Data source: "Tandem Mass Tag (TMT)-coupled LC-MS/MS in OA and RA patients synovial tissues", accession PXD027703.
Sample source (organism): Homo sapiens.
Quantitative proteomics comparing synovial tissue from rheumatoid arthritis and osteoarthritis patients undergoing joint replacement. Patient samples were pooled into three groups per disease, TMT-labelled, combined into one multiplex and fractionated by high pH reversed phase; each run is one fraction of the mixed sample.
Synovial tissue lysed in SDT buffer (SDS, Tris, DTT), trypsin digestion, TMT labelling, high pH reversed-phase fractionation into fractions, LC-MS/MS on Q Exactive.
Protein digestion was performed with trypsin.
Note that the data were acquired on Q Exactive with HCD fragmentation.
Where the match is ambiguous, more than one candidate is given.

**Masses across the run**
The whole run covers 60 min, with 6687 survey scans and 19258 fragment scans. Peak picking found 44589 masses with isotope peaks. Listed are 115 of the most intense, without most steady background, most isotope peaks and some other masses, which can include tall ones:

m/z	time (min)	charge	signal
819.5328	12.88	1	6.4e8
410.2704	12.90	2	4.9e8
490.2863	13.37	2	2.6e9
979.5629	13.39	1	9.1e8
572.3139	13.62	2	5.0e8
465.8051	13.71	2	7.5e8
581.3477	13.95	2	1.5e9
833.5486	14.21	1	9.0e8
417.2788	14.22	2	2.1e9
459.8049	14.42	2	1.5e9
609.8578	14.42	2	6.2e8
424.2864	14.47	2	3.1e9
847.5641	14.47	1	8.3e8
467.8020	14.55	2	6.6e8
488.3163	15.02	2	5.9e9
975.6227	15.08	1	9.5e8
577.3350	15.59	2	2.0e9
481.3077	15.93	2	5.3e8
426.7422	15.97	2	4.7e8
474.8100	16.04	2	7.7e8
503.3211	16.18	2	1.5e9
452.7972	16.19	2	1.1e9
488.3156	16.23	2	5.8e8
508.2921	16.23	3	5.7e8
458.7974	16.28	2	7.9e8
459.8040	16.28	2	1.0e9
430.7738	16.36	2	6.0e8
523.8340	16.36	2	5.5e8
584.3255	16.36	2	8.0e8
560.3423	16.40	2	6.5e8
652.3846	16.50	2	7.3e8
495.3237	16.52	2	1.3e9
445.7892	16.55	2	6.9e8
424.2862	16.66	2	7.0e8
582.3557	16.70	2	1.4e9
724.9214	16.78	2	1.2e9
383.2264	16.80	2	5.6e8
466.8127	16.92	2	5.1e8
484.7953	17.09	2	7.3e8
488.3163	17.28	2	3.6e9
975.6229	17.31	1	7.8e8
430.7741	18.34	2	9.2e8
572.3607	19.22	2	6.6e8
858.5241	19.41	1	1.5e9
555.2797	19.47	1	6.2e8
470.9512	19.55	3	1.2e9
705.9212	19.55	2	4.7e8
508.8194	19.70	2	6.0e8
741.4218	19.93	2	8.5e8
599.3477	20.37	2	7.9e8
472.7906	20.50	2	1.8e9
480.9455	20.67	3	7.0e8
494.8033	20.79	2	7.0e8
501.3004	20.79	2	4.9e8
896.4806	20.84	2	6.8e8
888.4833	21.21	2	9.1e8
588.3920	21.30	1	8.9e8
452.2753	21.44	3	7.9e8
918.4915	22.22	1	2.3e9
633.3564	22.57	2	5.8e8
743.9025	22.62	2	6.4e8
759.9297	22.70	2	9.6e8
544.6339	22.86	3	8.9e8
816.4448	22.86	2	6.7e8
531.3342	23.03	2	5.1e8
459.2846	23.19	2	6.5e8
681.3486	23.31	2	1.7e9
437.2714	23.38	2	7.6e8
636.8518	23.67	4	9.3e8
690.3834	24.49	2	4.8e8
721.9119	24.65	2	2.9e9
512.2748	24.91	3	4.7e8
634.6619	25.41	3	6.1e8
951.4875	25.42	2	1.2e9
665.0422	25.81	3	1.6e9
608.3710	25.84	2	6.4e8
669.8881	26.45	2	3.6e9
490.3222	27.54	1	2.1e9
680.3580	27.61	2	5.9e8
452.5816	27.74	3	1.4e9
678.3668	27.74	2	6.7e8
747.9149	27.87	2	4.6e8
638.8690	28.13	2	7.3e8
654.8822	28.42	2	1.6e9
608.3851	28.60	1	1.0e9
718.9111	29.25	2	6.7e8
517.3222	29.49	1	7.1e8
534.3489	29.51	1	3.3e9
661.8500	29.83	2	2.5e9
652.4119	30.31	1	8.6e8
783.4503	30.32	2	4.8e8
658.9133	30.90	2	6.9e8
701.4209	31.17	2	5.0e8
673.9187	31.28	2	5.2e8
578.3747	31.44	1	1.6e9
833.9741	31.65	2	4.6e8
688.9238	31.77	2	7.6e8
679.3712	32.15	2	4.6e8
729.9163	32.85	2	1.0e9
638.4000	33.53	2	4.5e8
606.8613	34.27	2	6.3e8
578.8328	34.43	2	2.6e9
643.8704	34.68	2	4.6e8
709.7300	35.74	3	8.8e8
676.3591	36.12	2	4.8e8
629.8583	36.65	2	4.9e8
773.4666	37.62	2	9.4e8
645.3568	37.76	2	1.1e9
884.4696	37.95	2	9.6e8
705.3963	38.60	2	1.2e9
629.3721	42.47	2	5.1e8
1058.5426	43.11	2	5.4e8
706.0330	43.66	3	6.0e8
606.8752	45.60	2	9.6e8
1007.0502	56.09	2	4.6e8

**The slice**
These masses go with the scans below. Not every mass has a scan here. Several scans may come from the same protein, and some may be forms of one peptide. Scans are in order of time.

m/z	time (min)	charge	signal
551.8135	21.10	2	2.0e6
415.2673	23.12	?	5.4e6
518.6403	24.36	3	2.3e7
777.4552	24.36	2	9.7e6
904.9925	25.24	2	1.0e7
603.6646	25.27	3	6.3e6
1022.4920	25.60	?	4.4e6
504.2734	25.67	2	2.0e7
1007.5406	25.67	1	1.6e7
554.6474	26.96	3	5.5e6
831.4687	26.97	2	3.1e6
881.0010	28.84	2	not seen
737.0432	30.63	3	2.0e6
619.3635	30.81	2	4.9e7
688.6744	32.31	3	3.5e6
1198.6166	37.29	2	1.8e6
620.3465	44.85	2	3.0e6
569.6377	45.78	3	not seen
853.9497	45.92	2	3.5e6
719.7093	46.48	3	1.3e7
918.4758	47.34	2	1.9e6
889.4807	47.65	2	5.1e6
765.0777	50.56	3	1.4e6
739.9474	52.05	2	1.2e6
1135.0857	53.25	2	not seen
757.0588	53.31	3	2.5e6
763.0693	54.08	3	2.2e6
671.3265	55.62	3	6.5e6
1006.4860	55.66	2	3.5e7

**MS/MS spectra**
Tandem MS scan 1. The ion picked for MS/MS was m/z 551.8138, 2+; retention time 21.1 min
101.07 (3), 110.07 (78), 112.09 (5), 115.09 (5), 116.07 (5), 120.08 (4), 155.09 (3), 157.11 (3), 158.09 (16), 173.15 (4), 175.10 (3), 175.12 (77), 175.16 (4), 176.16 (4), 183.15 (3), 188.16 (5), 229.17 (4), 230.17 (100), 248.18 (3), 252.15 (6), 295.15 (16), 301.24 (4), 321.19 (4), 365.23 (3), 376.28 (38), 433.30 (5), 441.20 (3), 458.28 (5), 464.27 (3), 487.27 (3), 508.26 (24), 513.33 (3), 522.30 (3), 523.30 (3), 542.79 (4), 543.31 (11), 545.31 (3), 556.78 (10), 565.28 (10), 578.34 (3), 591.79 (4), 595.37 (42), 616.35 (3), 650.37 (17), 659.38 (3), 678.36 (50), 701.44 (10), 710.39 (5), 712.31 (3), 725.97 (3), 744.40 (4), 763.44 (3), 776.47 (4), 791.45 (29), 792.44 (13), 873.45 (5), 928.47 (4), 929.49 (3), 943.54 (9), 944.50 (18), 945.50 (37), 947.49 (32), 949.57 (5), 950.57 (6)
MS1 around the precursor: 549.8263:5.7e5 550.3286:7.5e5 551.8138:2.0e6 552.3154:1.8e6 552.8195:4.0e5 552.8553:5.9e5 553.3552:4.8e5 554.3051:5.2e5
Assigned peaks: none
Matches: not identified

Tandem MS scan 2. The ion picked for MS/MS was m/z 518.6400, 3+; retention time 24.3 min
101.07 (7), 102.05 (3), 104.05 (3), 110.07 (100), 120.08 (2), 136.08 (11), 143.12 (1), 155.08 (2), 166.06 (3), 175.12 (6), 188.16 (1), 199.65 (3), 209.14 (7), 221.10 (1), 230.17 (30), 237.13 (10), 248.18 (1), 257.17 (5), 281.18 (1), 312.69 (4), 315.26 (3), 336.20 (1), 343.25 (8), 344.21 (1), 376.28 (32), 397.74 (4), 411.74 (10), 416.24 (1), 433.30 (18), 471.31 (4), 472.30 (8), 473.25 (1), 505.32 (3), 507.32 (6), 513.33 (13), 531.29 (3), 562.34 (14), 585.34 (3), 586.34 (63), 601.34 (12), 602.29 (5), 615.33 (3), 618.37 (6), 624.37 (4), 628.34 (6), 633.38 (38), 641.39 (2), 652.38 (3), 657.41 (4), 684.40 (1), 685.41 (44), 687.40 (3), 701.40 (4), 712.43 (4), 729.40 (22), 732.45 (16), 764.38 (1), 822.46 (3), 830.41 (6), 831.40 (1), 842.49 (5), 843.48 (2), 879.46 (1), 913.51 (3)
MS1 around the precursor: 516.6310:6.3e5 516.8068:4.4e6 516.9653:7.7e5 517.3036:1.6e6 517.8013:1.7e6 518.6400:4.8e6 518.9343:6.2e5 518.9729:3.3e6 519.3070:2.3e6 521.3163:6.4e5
Assigned peaks: 101.07: imm Q, 102.05: imm E, 110.07: imm H, 209.14: internal VH-28, 230.17: intact tag, 237.13: internal VH, 315.26: a(1), 336.20: internal VHV, 343.25: b(1), 376.28: y(1), 411.74: b(5)^2+, 433.30: y(2), 471.31: b(2), 562.34: y(3), 586.34: b(3), 633.38: y(4), 657.41: a(4), 685.41: b(4), 732.45: y(5), 822.46: b(5)
Matches:
1. [+229.1629]-LQDVHVAEGK[+229.1629] - 99%
Protein: Myosin light chain kinase, smooth muscle (MYLK, Q15746)

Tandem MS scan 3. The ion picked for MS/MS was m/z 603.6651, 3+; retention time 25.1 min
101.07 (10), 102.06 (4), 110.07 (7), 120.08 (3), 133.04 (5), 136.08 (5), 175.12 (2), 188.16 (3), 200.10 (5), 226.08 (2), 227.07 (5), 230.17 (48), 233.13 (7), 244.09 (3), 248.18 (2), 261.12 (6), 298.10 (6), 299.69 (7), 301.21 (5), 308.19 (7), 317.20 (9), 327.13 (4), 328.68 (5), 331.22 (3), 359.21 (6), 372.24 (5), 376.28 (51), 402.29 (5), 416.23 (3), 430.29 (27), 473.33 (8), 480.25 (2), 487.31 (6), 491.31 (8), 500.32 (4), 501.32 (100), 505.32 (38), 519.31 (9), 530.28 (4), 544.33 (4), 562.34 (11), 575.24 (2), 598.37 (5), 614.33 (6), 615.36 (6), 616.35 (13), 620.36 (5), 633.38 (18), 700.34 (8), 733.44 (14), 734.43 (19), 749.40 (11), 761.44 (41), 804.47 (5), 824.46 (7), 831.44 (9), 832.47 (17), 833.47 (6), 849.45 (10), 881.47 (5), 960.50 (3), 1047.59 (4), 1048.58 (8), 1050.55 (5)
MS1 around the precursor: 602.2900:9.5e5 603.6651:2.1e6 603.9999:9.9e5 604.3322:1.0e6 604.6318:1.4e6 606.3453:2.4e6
Assigned peaks: 101.07: imm Q, 102.06: imm E, 136.08: imm Y, 200.10: internal AQ, 230.17: intact tag, 233.13: internal PY-28, 244.09: internal QD, 261.12: internal PY, 308.19: y(3)-18^2+, 317.20: b(1), 376.28: y(1), 402.29: a(2), 430.29: b(2), 473.33: a(3), 480.25: y(6)-18^2+, 487.31: y(2)-18, 501.32: b(3), 505.32: y(2), 598.37: b(4), 616.35: y(3)-17, 633.38: y(3), 733.44: a(5), 734.43: y(4), 761.44: b(5), 831.44: y(5)-18, 832.47: b(6), 849.45: y(5)
Matches:
1. [+229.1629]-SLAPYAQDTQEK[+229.1629] - 99%
Protein: Apolipoprotein A-IV (APOA4, P06727)

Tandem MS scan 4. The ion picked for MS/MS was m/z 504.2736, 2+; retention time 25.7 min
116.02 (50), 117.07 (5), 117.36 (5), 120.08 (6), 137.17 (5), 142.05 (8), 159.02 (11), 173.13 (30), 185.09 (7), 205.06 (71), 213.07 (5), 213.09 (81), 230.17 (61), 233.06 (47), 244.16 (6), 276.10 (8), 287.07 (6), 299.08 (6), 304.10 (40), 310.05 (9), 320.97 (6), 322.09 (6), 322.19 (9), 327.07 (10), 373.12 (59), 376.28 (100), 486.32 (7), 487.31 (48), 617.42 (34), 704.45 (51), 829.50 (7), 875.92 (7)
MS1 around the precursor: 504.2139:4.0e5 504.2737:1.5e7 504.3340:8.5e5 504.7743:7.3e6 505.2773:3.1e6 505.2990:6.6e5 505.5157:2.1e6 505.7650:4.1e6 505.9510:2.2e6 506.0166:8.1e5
Assigned peaks: 230.17: intact tag, 276.10: a(3), 304.10: b(3), 376.28: y(1), 704.45: y(4)
Matches:
1. [+42.0106]-M[+15.9949]GGTQVK[+229.1629] - 85%
Protein: Isoform 2 of Dixin (DIXDC1, Q155Q3-2)

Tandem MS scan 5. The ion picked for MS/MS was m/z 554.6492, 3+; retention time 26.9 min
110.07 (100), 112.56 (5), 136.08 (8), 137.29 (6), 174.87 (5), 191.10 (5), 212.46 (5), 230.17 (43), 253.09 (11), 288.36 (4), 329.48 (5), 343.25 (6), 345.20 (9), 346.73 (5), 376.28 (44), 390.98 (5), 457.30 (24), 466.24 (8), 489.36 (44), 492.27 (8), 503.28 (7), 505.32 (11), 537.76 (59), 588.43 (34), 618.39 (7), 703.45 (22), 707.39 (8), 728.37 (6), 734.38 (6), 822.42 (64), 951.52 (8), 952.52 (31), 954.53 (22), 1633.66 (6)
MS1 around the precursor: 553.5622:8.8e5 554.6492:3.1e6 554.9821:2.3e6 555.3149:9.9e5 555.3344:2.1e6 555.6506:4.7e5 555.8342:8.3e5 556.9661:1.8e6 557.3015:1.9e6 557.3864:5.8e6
Assigned peaks: 110.07: imm H, 136.08: imm Y, 230.17: intact tag, 253.09: internal DH, 343.25: b(1), 376.28: y(1), 457.30: b(2), 489.36: y(2), 537.76: b(7)^2+, 588.43: y(3), 703.45: y(4), 707.39: b(4), 822.42: b(5)
Matches:
1. [+229.1629]-LNYSDHDVIK[+229.1629] - 99%
Protein: AP-2 complex subunit mu (AP2M1, Q96CW1)

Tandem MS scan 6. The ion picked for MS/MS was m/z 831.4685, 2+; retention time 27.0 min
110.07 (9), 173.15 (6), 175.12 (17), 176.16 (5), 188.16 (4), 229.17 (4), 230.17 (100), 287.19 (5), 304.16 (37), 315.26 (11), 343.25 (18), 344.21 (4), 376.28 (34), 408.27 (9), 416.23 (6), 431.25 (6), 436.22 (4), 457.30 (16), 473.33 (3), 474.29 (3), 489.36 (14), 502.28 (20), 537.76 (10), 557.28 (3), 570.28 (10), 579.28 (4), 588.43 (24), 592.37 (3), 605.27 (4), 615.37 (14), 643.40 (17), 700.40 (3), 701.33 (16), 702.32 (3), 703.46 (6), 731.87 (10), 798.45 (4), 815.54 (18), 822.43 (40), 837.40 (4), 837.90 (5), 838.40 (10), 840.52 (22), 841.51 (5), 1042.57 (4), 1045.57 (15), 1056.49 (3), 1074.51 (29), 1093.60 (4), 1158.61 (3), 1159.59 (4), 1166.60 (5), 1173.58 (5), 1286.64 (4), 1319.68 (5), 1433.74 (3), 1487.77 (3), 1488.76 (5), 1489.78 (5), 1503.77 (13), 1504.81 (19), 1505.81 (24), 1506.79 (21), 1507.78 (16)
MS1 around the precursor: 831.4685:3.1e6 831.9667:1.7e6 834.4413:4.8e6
Same neutral mass as scan 5, in a different charge state and at about the same time. Shared peaks include scan 5's b(1), b(2), b(5), b(7)^2+, y(1), y(2), y(3) and y(4).
Assigned peaks: 110.07: imm H, 230.17: intact tag, 315.26: a(1), 343.25: b(1), 376.28: y(1), 457.30: b(2), 489.36: y(2), 537.76: b(7)^2+, 588.43: y(3), 592.37: a(3), 703.46: y(4), 822.43: b(5), 840.52: y(5), 1042.57: y(7), 1056.49: b(7)-18, 1074.51: b(7), 1173.58: b(8), 1286.64: b(9), 1319.68: y(9)
Matches:
1. [+229.1629]-LNYSDHDVIK[+229.1629] - 99%
Protein: AP-2 complex subunit mu (AP2M1, Q96CW1)

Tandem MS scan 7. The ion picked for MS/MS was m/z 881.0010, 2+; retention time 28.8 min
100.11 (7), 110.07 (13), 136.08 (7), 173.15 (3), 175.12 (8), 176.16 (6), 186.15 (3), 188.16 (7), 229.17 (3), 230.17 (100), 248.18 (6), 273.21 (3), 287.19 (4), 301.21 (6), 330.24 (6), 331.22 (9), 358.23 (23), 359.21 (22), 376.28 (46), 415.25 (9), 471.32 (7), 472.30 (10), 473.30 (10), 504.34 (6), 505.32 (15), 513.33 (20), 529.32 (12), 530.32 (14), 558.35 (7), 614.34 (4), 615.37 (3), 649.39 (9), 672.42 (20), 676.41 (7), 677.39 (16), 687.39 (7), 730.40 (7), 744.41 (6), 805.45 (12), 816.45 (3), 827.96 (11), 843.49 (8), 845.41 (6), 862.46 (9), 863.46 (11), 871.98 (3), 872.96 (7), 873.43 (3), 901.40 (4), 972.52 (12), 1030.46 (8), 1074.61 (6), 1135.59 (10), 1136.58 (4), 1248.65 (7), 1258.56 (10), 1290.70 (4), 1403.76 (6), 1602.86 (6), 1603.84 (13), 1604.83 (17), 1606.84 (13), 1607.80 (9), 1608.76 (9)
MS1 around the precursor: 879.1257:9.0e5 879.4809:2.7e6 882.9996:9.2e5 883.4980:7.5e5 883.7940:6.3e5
Assigned peaks: 110.07: imm H, 136.08: imm Y, 230.17: intact tag, 330.24: a(1), 358.23: b(1), 376.28: y(1), 471.32: b(2), 513.33: y(2), 558.35: b(3), 687.39: b(4), 744.41: b(5), 843.49: b(6), 871.98: prec-18^2+, 972.52: b(7), 1074.61: y(7), 1135.59: b(8), 1248.65: b(9), 1290.70: y(9), 1403.76: y(10)
Matches:
1. [+229.1629]-QISEGVEYIHK[+229.1629] - 99%
Protein: Myosin light chain kinase, smooth muscle (MYLK, Q15746)

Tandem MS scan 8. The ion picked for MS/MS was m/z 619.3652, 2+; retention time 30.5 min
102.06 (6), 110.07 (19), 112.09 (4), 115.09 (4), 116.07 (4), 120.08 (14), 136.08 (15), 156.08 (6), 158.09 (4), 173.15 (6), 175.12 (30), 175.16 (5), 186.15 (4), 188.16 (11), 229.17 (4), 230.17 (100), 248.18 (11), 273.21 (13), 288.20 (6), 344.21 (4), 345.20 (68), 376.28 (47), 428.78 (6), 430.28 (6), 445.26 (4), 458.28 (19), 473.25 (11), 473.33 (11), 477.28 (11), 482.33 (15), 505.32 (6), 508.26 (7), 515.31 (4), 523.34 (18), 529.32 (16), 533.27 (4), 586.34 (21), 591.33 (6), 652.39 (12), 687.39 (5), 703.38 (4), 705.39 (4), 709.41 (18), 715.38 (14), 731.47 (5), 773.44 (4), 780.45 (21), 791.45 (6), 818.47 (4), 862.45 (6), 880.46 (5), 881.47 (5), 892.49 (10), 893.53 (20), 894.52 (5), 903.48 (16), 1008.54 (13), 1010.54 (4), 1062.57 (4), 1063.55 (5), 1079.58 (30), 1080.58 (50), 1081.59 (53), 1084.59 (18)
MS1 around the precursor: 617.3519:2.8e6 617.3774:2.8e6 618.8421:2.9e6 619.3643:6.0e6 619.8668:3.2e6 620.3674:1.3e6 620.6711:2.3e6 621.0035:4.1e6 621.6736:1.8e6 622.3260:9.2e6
Assigned peaks: 102.06: imm E, 120.08: imm F, 230.17: intact tag, 345.20: b(1), 376.28: y(1), 430.28: a(2), 458.28: b(2), 523.34: y(2), 529.32: b(3), 586.34: b(4), 652.39: y(3), 687.39: a(5), 709.41: y(4), 715.38: b(5), 780.45: y(5), 862.45: b(6), 893.53: y(6)
Matches:
1. [+229.1629]-DIAGEFK[+229.1629] - 99%
Protein: Atlastin-3 (ATL3, Q6DD88)

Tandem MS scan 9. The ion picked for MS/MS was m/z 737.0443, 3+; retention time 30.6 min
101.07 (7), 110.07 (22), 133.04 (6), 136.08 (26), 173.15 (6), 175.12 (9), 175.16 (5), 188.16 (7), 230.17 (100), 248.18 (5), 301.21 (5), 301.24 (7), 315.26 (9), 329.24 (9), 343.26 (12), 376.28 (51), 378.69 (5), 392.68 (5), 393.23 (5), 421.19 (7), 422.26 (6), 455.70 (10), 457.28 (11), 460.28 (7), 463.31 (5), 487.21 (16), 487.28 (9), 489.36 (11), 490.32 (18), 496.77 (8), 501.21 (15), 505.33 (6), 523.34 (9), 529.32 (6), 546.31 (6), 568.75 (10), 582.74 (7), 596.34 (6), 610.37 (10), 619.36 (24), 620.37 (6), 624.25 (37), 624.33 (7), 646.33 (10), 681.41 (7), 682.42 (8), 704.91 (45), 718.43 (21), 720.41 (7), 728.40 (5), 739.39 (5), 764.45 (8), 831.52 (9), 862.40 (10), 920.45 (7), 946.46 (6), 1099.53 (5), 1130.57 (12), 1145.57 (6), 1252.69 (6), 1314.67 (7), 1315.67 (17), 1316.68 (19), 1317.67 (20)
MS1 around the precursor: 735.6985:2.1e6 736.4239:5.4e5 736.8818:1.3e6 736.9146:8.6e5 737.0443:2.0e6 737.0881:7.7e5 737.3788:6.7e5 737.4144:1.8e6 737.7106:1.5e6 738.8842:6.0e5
Assigned peaks: 101.07: imm Q, 110.07: imm H, 133.04: imm C(cam), 136.08: imm Y, 230.17: intact tag, 376.28: y(1), 392.68: b(4)^2+, 421.19: b(5)^2+, 487.28: b(2), 490.32: y(2), 501.21: b(6)^2+, 582.74: b(7)^2+, 596.34: a(3), 619.36: y(3), 624.25: b(8)-18^2+, 624.33: b(3), 718.43: y(4), 831.52: y(5)
Matches:
1. [+229.1629]-QEHC[+57.0215]GC[+57.0215]YTLLVENK[+229.1629] - 99%
Protein: Myosin light chain kinase, smooth muscle (MYLK, Q15746)

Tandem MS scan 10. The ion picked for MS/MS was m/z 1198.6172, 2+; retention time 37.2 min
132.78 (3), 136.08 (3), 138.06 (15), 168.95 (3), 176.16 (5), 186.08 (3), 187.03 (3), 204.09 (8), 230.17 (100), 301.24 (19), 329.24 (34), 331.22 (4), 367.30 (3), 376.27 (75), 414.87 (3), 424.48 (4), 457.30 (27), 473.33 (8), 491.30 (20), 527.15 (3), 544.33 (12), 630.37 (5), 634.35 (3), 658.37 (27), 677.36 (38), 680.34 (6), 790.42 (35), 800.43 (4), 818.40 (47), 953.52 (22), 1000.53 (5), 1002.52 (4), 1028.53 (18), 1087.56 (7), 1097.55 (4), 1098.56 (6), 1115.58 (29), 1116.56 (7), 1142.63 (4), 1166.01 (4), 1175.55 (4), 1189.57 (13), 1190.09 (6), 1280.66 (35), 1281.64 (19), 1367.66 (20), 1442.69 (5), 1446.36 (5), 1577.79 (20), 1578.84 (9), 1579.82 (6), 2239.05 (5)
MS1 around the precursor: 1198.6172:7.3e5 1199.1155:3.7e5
Assigned peaks: 136.08: imm Y, 230.17: intact tag, 301.24: a(1), 329.24: b(1), 376.27: y(1), 457.30: b(2), 491.30: y(2), 544.33: b(3), 630.37: a(4), 658.37: b(4), 677.36: y(4), 818.40: b(5), 953.52: y(6), 1028.53: b(7), 1097.55: b(8)-18, 1115.58: b(8), 1280.66: y(9), 1367.66: y(10), 1442.69: b(11)
Matches:
1. [+229.1629]-VQSNC[+57.0215]PLSPTEYLGEDK[+229.1629] isolated at M+1 - 99%
Protein: von Willebrand factor A domain-containing protein 5A (VWA5A, O00534)

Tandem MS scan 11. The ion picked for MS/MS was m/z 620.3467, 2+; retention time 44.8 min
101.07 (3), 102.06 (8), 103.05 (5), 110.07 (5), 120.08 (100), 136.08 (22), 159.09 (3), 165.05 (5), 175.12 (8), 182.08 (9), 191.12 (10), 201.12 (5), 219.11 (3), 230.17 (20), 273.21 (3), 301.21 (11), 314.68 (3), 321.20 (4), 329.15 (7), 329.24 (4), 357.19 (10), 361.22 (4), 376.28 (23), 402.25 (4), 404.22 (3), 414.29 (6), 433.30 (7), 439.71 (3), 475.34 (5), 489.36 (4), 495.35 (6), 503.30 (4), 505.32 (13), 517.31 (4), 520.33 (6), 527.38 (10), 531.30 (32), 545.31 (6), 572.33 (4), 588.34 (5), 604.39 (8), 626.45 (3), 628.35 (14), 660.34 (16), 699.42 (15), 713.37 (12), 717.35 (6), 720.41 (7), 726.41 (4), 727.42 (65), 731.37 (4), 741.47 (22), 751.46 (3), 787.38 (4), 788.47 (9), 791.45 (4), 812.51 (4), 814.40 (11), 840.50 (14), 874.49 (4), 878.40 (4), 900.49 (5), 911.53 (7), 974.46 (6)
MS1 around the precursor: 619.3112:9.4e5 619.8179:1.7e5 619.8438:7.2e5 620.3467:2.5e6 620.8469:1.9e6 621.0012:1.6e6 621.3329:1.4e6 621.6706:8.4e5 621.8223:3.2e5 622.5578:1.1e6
Assigned peaks: 102.06: imm E, 120.08: imm F, 136.08: imm Y, 182.08: y(1), 191.12: internal AF-28, 219.11: internal AF, 230.17: intact tag, 273.21: a(1), 301.21: b(1), 329.15: y(2), 402.25: b(2), 503.30: a(3), 531.30: b(3), 628.35: b(4), 699.42: a(5), 727.42: b(5), 812.51: a(6), 840.50: b(6), 911.53: b(7)
Matches:
1. [+229.1629]-ATEPVIAFY - 99%
Protein: Adenylate kinase isoenzyme 1 (AK1, P00568)

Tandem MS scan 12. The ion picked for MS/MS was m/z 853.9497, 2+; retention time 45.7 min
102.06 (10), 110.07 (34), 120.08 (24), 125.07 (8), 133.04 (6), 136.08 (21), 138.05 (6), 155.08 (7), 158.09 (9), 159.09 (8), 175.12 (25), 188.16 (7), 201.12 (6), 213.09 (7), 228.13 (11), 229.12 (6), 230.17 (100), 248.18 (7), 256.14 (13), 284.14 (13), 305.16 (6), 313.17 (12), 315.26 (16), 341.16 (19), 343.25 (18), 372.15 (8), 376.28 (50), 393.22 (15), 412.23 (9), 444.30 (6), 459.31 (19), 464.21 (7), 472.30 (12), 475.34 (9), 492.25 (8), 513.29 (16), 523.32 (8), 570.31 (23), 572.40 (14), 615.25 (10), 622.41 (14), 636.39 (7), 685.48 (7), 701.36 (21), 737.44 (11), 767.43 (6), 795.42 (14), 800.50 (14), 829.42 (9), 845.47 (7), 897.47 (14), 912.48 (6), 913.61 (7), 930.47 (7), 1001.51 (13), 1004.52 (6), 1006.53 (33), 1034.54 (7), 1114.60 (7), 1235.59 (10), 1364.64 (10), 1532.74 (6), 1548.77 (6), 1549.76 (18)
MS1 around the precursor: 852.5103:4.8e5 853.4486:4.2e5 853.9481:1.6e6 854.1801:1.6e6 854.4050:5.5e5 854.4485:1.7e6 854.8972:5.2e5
Assigned peaks: 102.06: imm E, 120.08: imm F, 158.09: y(1)-17, 175.12: y(1), 230.17: intact tag, 305.16: y(2)-17, 315.26: a(1), 343.25: b(1), 393.22: y(3), 444.30: a(2), 472.30: b(2), 701.36: b(4), 829.42: b(6), 930.47: b(7), 1001.51: b(8), 1006.53: y(10), 1114.60: b(9), 1235.59: y(12), 1364.64: y(13)
Matches:
1. [+229.1629]-LENDGATALAEAFR - 99%
Protein: Ran GTPase-activating protein 1 (RANGAP1, P46060)

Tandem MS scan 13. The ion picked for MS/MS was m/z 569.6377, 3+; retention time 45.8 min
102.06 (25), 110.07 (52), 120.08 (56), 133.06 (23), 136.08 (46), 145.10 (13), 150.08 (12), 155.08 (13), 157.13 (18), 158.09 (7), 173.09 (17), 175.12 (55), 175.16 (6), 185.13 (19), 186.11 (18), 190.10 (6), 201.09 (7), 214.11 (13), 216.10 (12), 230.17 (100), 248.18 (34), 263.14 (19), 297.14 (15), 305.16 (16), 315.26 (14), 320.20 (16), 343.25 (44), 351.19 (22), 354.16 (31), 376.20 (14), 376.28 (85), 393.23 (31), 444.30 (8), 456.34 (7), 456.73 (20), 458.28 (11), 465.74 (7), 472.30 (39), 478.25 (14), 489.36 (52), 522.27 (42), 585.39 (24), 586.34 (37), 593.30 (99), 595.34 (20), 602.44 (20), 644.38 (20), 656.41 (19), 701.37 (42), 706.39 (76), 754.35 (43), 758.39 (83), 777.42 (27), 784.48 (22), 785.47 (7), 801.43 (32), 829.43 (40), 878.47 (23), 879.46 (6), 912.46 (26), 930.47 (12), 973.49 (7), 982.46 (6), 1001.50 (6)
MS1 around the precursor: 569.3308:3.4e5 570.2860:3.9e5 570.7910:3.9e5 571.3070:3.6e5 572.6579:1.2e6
Same neutral mass as scan 12, at another charge and at about the same time. The peaks in common include scan 12's b(1), b(2), b(4), b(6), b(7), b(8), y(1) and y(3).
Assigned peaks: 102.06: imm E, 120.08: imm F, 145.10: internal AT-28, 155.08: internal AT-18, 157.13: internal AL-28, 158.09: y(1)-17, 173.09: internal AT, 175.12: y(1), 185.13: internal AL, 201.09: internal AE, 230.17: intact tag, 305.16: y(2)-17, 315.26: a(1), 343.25: b(1), 376.20: y(3)-17, 393.23: y(3), 444.30: a(2), 472.30: b(2), 522.27: y(4), 586.34: b(3), 593.30: y(5), 701.37: b(4), 706.39: y(6), 758.39: b(5), 777.42: y(7), 801.43: a(6), 829.43: b(6), 878.47: y(8), 912.46: b(7)-18, 930.47: b(7), 1001.50: b(8)
Matches:
1. [+229.1629]-LENDGATALAEAFR - 99%
Protein: Ran GTPase-activating protein 1 (RANGAP1, P46060)

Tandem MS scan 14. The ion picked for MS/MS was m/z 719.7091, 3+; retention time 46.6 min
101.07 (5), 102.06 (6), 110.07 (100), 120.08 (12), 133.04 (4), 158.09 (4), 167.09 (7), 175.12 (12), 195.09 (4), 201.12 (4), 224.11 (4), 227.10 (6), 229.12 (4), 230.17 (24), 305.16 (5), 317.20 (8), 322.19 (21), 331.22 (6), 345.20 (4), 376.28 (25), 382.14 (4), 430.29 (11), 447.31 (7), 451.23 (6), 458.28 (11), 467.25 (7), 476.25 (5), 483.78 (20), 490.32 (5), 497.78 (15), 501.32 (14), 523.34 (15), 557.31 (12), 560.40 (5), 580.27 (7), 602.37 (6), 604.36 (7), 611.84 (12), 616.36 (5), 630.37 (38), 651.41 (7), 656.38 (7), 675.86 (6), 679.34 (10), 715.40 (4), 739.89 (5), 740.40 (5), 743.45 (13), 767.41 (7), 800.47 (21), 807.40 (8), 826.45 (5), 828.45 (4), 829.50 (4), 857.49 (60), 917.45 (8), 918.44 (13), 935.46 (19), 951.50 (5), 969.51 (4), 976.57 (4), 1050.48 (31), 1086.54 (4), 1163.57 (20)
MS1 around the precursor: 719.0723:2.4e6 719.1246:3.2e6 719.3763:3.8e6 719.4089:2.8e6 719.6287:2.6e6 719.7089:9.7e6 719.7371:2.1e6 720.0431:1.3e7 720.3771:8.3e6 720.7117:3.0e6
Assigned peaks: 101.07: imm Q, 102.06: imm E, 110.07: imm H, 120.08: imm F, 158.09: y(1)-17, 167.09: internal GH-28, 175.12: y(1), 195.09: internal GH, 201.12: internal LD-28, 229.12: internal LD, 230.17: intact tag, 305.16: y(2)-17, 317.20: b(1), 322.19: y(2), 430.29: b(2), 451.23: y(3), 497.78: b(8)^2+, 501.32: b(3), 580.27: y(4), 602.37: a(4), 611.84: b(10)^2+, 630.37: b(4), 675.86: b(11)^2+, 679.34: y(5), 739.89: b(12)^2+, 743.45: b(5), 800.47: b(6), 807.40: y(6), 829.50: a(7), 857.49: b(7), 917.45: y(7)-18, 918.44: y(7)-17, 935.46: y(7), 1050.48: y(8), 1163.57: y(9)
Matches:
1. [+229.1629]-SLAELGGHLDQQVEEFR - 99%
Protein: Apolipoprotein A-IV (APOA4, P06727)

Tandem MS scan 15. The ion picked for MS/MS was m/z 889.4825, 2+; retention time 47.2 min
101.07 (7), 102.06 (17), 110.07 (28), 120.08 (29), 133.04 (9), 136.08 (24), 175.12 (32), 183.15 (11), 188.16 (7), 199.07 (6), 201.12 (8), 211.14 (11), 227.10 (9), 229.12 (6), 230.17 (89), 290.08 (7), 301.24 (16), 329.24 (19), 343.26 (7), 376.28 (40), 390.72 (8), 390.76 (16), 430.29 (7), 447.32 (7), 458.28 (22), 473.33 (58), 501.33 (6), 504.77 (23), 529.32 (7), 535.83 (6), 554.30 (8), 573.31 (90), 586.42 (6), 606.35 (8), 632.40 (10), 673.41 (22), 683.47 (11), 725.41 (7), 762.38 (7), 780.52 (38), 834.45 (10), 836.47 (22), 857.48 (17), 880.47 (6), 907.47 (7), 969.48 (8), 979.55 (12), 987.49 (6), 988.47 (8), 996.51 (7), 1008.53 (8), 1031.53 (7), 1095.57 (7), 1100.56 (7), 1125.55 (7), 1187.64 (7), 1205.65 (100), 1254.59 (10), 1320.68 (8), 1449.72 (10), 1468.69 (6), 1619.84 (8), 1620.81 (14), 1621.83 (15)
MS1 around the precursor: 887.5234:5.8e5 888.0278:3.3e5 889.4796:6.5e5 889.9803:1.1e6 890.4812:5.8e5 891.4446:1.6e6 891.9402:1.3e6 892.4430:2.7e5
Assigned peaks: 102.06: imm E, 120.08: imm F, 175.12: y(1), 230.17: intact tag, 301.24: a(1), 329.24: b(1), 430.29: a(2), 458.28: b(2), 573.31: b(3), 880.47: prec-18^2+, 979.55: y(9), 987.49: b(7), 1100.56: b(8), 1187.64: y(11)-18, 1205.65: y(11), 1320.68: y(12), 1449.72: y(13)
Matches:
1. [+229.1629]-VEDPESTLFGSVIR - 99%
Protein: Complement C1s subcomponent (C1S, P09871)

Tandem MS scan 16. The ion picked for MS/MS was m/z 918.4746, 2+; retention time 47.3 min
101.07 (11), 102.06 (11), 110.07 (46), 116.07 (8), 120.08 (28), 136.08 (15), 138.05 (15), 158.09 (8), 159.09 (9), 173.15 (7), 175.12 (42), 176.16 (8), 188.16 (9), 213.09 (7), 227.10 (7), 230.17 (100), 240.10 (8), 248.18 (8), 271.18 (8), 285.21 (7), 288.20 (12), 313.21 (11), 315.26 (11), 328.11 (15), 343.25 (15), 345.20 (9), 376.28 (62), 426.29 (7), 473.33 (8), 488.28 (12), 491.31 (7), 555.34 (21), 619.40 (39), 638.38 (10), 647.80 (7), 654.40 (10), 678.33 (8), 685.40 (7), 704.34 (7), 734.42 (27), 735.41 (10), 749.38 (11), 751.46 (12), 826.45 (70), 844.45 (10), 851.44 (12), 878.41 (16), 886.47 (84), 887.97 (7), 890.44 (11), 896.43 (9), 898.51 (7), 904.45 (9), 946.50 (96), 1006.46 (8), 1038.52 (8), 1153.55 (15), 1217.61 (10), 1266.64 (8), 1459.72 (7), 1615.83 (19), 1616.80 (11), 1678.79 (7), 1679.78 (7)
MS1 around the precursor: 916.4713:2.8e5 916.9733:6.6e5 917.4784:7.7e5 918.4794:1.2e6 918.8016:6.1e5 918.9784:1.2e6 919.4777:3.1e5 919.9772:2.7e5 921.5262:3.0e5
Assigned peaks: 102.06: imm E, 120.08: imm F, 158.09: y(1)-17, 175.12: y(1), 230.17: intact tag, 271.18: y(2)-17, 288.20: y(2), 328.11: internal DPD, 426.29: b(2)-64, 619.40: y(5), 654.40: b(4)-64, 734.42: y(6), 826.45: b(6)-64, 886.47: prec-64^2+, 890.44: b(6), 946.50: y(8), 1038.52: b(8)-64, 1153.55: b(9)-64, 1217.61: y(11), 1266.64: b(10)-64, 1459.72: y(13)
Matches:
1. [+229.1629]-M[+15.9949]LEVGDPDDLAFLR - 99%
Protein: Mannosyl-oligosaccharide glucosidase (MOGS, Q13724)

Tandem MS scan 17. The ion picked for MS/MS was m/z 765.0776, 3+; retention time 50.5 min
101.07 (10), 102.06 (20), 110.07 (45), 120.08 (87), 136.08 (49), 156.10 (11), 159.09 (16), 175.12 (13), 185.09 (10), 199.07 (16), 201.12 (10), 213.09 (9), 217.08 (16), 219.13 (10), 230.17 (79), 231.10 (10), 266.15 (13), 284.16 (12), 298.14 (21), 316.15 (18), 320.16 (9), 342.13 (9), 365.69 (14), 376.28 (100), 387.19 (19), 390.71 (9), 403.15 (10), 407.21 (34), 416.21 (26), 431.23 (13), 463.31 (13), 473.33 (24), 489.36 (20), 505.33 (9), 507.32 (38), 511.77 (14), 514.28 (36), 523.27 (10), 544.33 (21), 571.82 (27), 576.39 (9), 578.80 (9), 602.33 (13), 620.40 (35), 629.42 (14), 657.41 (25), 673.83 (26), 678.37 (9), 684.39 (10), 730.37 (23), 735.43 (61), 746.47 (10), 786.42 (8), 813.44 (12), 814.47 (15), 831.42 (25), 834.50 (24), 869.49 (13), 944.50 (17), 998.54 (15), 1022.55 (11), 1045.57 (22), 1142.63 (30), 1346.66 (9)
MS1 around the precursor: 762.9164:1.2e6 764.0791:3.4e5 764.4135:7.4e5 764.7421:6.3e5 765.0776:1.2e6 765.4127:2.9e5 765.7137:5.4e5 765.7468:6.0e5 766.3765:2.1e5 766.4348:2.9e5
Assigned peaks: 102.06: imm E, 110.07: imm H, 120.08: imm F, 199.07: internal SE-18, 213.09: internal ET-18, 217.08: internal SE, 230.17: intact tag, 231.10: internal ET, 365.69: b(4)^2+, 376.28: y(1), 403.15: internal TEGD, 407.21: b(5)-18^2+, 416.21: b(5)^2+, 507.32: y(2), 514.28: b(7)-18^2+, 523.27: b(7)^2+, 578.80: b(8)-18^2+, 620.40: y(3), 673.83: b(10)^2+, 730.37: b(4), 735.43: y(4), 831.42: b(5), 834.50: y(5), 944.50: b(6), 1346.66: b(10)
Matches:
1. [+229.1629]-FHSETLTEGDLVDLMK[+229.1629] - 99%
Protein: Carbonyl reductase [NADPH] 3 (CBR3, O75828)

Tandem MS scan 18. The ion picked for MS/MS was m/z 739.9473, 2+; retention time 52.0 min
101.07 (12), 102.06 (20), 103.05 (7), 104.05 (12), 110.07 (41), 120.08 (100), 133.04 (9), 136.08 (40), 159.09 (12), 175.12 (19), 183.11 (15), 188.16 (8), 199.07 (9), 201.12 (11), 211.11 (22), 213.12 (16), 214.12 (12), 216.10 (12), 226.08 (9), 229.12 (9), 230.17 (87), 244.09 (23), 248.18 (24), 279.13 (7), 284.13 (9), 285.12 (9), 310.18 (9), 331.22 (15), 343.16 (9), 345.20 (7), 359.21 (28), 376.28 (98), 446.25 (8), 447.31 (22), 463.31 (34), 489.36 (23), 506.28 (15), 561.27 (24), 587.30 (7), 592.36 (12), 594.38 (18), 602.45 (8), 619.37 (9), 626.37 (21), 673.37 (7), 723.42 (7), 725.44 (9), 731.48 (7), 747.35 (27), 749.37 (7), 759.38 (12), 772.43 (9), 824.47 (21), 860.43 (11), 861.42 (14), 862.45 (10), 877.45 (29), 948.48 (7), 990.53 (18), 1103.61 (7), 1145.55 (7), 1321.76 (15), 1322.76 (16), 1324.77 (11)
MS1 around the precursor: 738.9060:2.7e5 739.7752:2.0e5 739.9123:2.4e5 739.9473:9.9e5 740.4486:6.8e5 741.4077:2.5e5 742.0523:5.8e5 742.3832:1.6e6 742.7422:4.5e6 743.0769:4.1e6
Assigned peaks: 102.06: imm E, 120.08: imm F, 230.17: intact tag, 331.22: a(1), 359.21: b(1), 376.28: y(1), 489.36: y(2), 506.28: b(2), 602.45: y(3), 619.37: b(3), 731.48: y(4), 877.45: b(5), 990.53: b(6), 1103.61: b(7)
Matches:
1. [+229.1629]-EFLEEIIK[+229.1629] - 50%
2. [+229.1629]-EFLEELLK[+229.1629] - 50%
Protein: FERM and PDZ domain-containing protein 3 (FRMPD3, Q5JV73) (or a close relative)

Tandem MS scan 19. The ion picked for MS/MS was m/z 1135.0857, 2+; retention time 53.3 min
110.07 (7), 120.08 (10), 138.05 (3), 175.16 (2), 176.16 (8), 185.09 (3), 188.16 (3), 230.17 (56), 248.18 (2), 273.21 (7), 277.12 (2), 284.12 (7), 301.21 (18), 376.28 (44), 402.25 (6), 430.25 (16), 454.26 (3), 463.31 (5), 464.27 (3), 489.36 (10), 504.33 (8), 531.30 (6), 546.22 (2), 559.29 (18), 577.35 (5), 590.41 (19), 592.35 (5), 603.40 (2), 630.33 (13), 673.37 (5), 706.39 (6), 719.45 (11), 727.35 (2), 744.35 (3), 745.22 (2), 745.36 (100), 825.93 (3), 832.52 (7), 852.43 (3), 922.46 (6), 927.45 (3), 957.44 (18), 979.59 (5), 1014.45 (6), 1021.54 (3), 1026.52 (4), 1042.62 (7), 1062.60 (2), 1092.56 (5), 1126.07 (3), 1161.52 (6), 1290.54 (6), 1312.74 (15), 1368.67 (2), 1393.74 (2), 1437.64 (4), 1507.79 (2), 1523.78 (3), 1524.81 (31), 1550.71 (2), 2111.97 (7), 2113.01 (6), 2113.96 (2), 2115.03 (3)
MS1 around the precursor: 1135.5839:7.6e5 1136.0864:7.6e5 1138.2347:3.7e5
Assigned peaks: 120.08: imm F, 230.17: intact tag, 273.21: a(1), 277.12: internal FE, 284.12: internal ADP, 301.21: b(1), 376.28: y(1), 402.25: a(2), 430.25: b(2), 489.36: y(2), 531.30: a(3), 546.22: internal PDGFE, 559.29: b(3), 590.41: y(3), 630.33: b(4), 719.45: y(4), 727.35: b(5)-18, 745.36: b(5), 832.52: y(5), 957.44: b(7), 979.59: y(6), 1014.45: b(8), 1126.07: prec-18^2+, 1161.52: b(9), 1312.74: y(9), 1437.64: b(11), 1507.79: y(11)-17, 1524.81: y(11), 1550.71: b(12)
Matches:
1. [+229.1629]-AEEADPDGFEFLETLK[+229.1629] - 99%
Protein: Calsequestrin-1 (CASQ1, P31415)

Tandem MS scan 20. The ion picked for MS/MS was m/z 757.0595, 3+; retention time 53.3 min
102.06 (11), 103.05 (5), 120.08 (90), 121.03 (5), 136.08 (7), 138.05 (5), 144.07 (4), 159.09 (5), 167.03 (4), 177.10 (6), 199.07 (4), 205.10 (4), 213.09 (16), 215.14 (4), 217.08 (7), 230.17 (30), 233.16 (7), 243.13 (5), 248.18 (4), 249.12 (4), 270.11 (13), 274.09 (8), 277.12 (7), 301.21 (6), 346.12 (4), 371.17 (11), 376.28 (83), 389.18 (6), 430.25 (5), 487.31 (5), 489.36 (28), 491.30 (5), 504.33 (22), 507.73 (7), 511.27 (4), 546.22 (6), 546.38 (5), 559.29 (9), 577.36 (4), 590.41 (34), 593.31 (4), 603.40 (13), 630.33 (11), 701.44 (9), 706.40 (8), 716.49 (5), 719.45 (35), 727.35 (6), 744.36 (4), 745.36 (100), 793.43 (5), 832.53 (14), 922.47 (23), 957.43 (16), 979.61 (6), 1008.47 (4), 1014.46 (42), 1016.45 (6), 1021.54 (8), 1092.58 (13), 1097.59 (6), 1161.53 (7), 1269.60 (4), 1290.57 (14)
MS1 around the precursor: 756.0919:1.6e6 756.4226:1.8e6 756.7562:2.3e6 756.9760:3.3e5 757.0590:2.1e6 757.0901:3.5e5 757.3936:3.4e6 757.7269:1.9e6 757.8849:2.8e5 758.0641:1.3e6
Same neutral mass as scan 19, at another charge and at about the same time. Shared peaks include that scan's b(8), b(9), y(1), y(2), y(3), y(4), y(5) and y(6).
Assigned peaks: 102.06: imm E, 120.08: imm F, 177.10: internal GF-28, 205.10: internal GF, 213.09: internal DP, 215.14: internal TL, 230.17: intact tag, 243.13: internal LE, 249.12: internal FE-28, 270.11: internal PDG, 277.12: internal FE, 301.21: b(1), 376.28: y(1), 430.25: b(2), 489.36: y(2), 546.22: internal PDGFE, 559.29: b(3), 590.41: y(3), 630.33: b(4), 701.44: y(4)-18, 719.45: y(4), 727.35: b(5)-18, 745.36: b(5), 832.53: y(5), 957.43: b(7), 979.61: y(6), 1014.46: b(8), 1161.53: b(9), 1290.57: b(10)
Matches:
1. [+229.1629]-AEEADPDGFEFLETLK[+229.1629] - 99%
Protein: Calsequestrin-1 (CASQ1, P31415)

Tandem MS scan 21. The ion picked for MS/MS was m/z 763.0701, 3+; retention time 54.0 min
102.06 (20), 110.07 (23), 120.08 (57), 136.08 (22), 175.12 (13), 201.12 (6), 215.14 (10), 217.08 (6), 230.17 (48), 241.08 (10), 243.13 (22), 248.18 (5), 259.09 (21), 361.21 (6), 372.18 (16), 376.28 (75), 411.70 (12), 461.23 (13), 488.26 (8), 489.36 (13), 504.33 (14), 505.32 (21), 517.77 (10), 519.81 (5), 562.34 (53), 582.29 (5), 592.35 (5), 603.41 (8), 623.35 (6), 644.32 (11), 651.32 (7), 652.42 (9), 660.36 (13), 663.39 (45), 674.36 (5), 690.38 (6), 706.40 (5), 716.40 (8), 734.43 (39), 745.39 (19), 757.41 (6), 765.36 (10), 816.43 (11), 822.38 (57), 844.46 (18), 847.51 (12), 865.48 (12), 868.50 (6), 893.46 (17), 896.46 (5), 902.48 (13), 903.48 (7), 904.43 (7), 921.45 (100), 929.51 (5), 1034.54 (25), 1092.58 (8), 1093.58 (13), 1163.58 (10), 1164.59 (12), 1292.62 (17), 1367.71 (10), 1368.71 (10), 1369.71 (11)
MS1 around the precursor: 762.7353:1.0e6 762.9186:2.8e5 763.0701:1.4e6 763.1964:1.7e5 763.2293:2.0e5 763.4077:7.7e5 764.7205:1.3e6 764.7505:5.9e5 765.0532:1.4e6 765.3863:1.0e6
Assigned peaks: none
Matches: not identified

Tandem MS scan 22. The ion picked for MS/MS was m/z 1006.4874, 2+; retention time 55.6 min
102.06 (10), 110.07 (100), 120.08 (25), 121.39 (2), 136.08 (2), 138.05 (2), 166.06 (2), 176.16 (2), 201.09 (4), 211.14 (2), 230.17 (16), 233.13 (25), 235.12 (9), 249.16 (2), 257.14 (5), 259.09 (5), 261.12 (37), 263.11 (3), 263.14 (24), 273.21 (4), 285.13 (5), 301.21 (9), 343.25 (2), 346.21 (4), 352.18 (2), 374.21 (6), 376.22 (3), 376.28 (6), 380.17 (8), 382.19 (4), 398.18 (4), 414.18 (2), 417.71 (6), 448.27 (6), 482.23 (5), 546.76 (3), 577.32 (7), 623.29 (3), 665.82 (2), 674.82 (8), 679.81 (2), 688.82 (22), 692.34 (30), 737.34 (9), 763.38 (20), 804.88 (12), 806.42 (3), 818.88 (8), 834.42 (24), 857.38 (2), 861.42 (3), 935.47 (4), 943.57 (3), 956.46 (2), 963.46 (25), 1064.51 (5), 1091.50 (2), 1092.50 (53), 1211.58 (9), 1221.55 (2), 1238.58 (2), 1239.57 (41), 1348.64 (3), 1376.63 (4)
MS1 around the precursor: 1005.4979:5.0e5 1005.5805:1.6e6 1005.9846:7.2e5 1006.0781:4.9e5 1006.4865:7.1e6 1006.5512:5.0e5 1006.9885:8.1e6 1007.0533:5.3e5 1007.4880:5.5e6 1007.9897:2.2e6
Assigned peaks: 102.06: imm E, 110.07: imm H, 120.08: imm F, 136.08: imm Y, 201.09: internal AE, 211.14: internal IP, 230.17: intact tag, 233.13: internal PY-28, 235.12: internal HP, 257.14: internal FH-28, 259.09: internal EE, 261.12: internal PY, 263.14: y(2), 273.21: a(1), 285.13: internal FH, 301.21: b(1), 374.21: internal PYI, 376.22: y(3), 398.18: internal HPY, 414.18: internal EFH, 448.27: b(2), 577.32: b(3), 679.81: b(10)-18^2+, 688.82: b(10)^2+, 692.34: b(4), 737.34: b(11)^2+, 763.38: b(5), 818.88: b(12)^2+, 834.42: b(6), 963.46: b(7), 1064.51: a(8), 1092.50: b(8), 1211.58: a(9), 1221.55: b(9)-18, 1239.57: b(9), 1348.64: a(10), 1376.63: b(10)
Matches:
1. [+229.1629]-AFEDAAEEFHPYIPF - 99%
Protein: Calsequestrin-1 (CASQ1, P31415)

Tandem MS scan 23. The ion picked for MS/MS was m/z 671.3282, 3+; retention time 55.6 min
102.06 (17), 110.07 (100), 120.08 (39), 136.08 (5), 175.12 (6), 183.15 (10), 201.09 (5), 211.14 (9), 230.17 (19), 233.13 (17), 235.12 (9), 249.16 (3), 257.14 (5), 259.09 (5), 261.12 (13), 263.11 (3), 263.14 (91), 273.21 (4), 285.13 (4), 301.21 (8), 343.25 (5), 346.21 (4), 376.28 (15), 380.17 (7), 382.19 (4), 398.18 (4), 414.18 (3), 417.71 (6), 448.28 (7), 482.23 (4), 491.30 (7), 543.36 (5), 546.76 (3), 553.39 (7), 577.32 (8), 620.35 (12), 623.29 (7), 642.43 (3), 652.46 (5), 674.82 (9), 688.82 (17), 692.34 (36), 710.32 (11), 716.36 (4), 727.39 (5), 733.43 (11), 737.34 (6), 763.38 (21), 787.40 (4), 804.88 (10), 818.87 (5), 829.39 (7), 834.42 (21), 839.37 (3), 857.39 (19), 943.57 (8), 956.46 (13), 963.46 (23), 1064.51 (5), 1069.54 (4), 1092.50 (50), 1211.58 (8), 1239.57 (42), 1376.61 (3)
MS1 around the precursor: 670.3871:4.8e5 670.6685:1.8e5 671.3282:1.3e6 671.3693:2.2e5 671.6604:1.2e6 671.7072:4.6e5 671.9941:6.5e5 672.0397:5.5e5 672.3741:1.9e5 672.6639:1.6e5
The same neutral mass as scan 22, in a different charge state and at about the same time. Recurring here: scan 22's b(6), b(7), b(8), b(9), b(10)^2+, b(11)^2+, b(12)^2+ and y(2).
Assigned peaks: 102.06: imm E, 110.07: imm H, 120.08: imm F, 136.08: imm Y, 183.15: internal IP-28, 201.09: internal AE, 211.14: internal IP, 230.17: intact tag, 233.13: internal PY-28, 235.12: internal HP, 257.14: internal FH-28, 259.09: internal EE, 261.12: internal PY, 263.14: y(2), 273.21: a(1), 285.13: internal FH, 301.21: b(1), 398.18: internal HPY, 414.18: internal EFH, 448.28: b(2), 577.32: b(3), 688.82: b(10)^2+, 692.34: b(4), 737.34: b(11)^2+, 763.38: b(5), 818.87: b(12)^2+, 834.42: b(6), 963.46: b(7), 1064.51: a(8), 1092.50: b(8), 1211.58: a(9), 1239.57: b(9)
Matches:
1. [+229.1629]-AFEDAAEEFHPYIPF - 99%
Protein: Calsequestrin-1 (CASQ1, P31415)

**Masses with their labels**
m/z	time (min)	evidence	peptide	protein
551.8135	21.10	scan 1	unassigned	-
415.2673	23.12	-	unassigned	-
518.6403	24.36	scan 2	[+229.1629]-LQDVHVAEGK[+229.1629]	MYLK
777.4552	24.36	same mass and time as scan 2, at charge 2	[+229.1629]-LQDVHVAEGK[+229.1629]	MYLK
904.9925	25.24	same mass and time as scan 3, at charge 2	[+229.1629]-SLAPYAQDTQEK[+229.1629]	APOA4
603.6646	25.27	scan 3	[+229.1629]-SLAPYAQDTQEK[+229.1629]	APOA4
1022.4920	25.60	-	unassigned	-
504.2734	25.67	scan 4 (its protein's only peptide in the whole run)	[+42.0106]-M[+15.9949]GGTQVK[+229.1629]	DIXDC1 (rests on one peptide)
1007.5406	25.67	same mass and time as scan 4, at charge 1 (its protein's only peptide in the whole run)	[+42.0106]-M[+15.9949]GGTQVK[+229.1629]	DIXDC1 (rests on one peptide)
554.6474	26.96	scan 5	[+229.1629]-LNYSDHDVIK[+229.1629]	AP2M1
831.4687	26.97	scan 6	[+229.1629]-LNYSDHDVIK[+229.1629]	AP2M1
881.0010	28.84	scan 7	[+229.1629]-QISEGVEYIHK[+229.1629]	MYLK
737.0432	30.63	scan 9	[+229.1629]-QEHC[+57.0215]GC[+57.0215]YTLLVENK[+229.1629]	MYLK
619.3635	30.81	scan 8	[+229.1629]-DIAGEFK[+229.1629]	ATL3
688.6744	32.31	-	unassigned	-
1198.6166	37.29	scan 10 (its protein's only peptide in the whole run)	[+229.1629]-VQSNC[+57.0215]PLSPTEYLGEDK[+229.1629] isolated at M+1	VWA5A (rests on one peptide)
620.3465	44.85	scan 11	[+229.1629]-ATEPVIAFY	AK1
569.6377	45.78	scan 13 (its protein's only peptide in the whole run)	[+229.1629]-LENDGATALAEAFR	RANGAP1 (rests on one peptide)
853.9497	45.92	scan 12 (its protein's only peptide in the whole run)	[+229.1629]-LENDGATALAEAFR	RANGAP1 (rests on one peptide)
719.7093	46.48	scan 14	[+229.1629]-SLAELGGHLDQQVEEFR	APOA4
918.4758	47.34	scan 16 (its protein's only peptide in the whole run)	[+229.1629]-M[+15.9949]LEVGDPDDLAFLR	MOGS (rests on one peptide)
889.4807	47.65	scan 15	[+229.1629]-VEDPESTLFGSVIR	C1S
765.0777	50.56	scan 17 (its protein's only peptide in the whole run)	[+229.1629]-FHSETLTEGDLVDLMK[+229.1629]	CBR3 (rests on one peptide)
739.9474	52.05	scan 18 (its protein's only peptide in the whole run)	[+229.1629]-EFLEEIIK[+229.1629] (I or L uncertain)	FRMPD3 (or a close relative) (rests on one peptide)
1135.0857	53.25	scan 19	[+229.1629]-AEEADPDGFEFLETLK[+229.1629]	CASQ1
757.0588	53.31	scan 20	[+229.1629]-AEEADPDGFEFLETLK[+229.1629]	CASQ1
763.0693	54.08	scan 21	unassigned	-
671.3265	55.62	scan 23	[+229.1629]-AFEDAAEEFHPYIPF	CASQ1
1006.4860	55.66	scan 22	[+229.1629]-AFEDAAEEFHPYIPF	CASQ1

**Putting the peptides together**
- Scans 2, 7 and 9: 3 peptides of Myosin light chain kinase, smooth muscle (MYLK, Q15746). These scans cover residues 1104-1113, 1302-1315 and 1568-1578 of its 1914 residues.
- Scans 3 and 14: 2 peptides of Apolipoprotein A-IV (APOA4, P06727). These scans cover residues 222-233 and 288-304 of its 396 residues.
- Scans 19, 20, 22 and 23: 2 peptides of Calsequestrin-1 (CASQ1, P31415). These scans cover residues 196-210 and 289-304 of its 396 residues.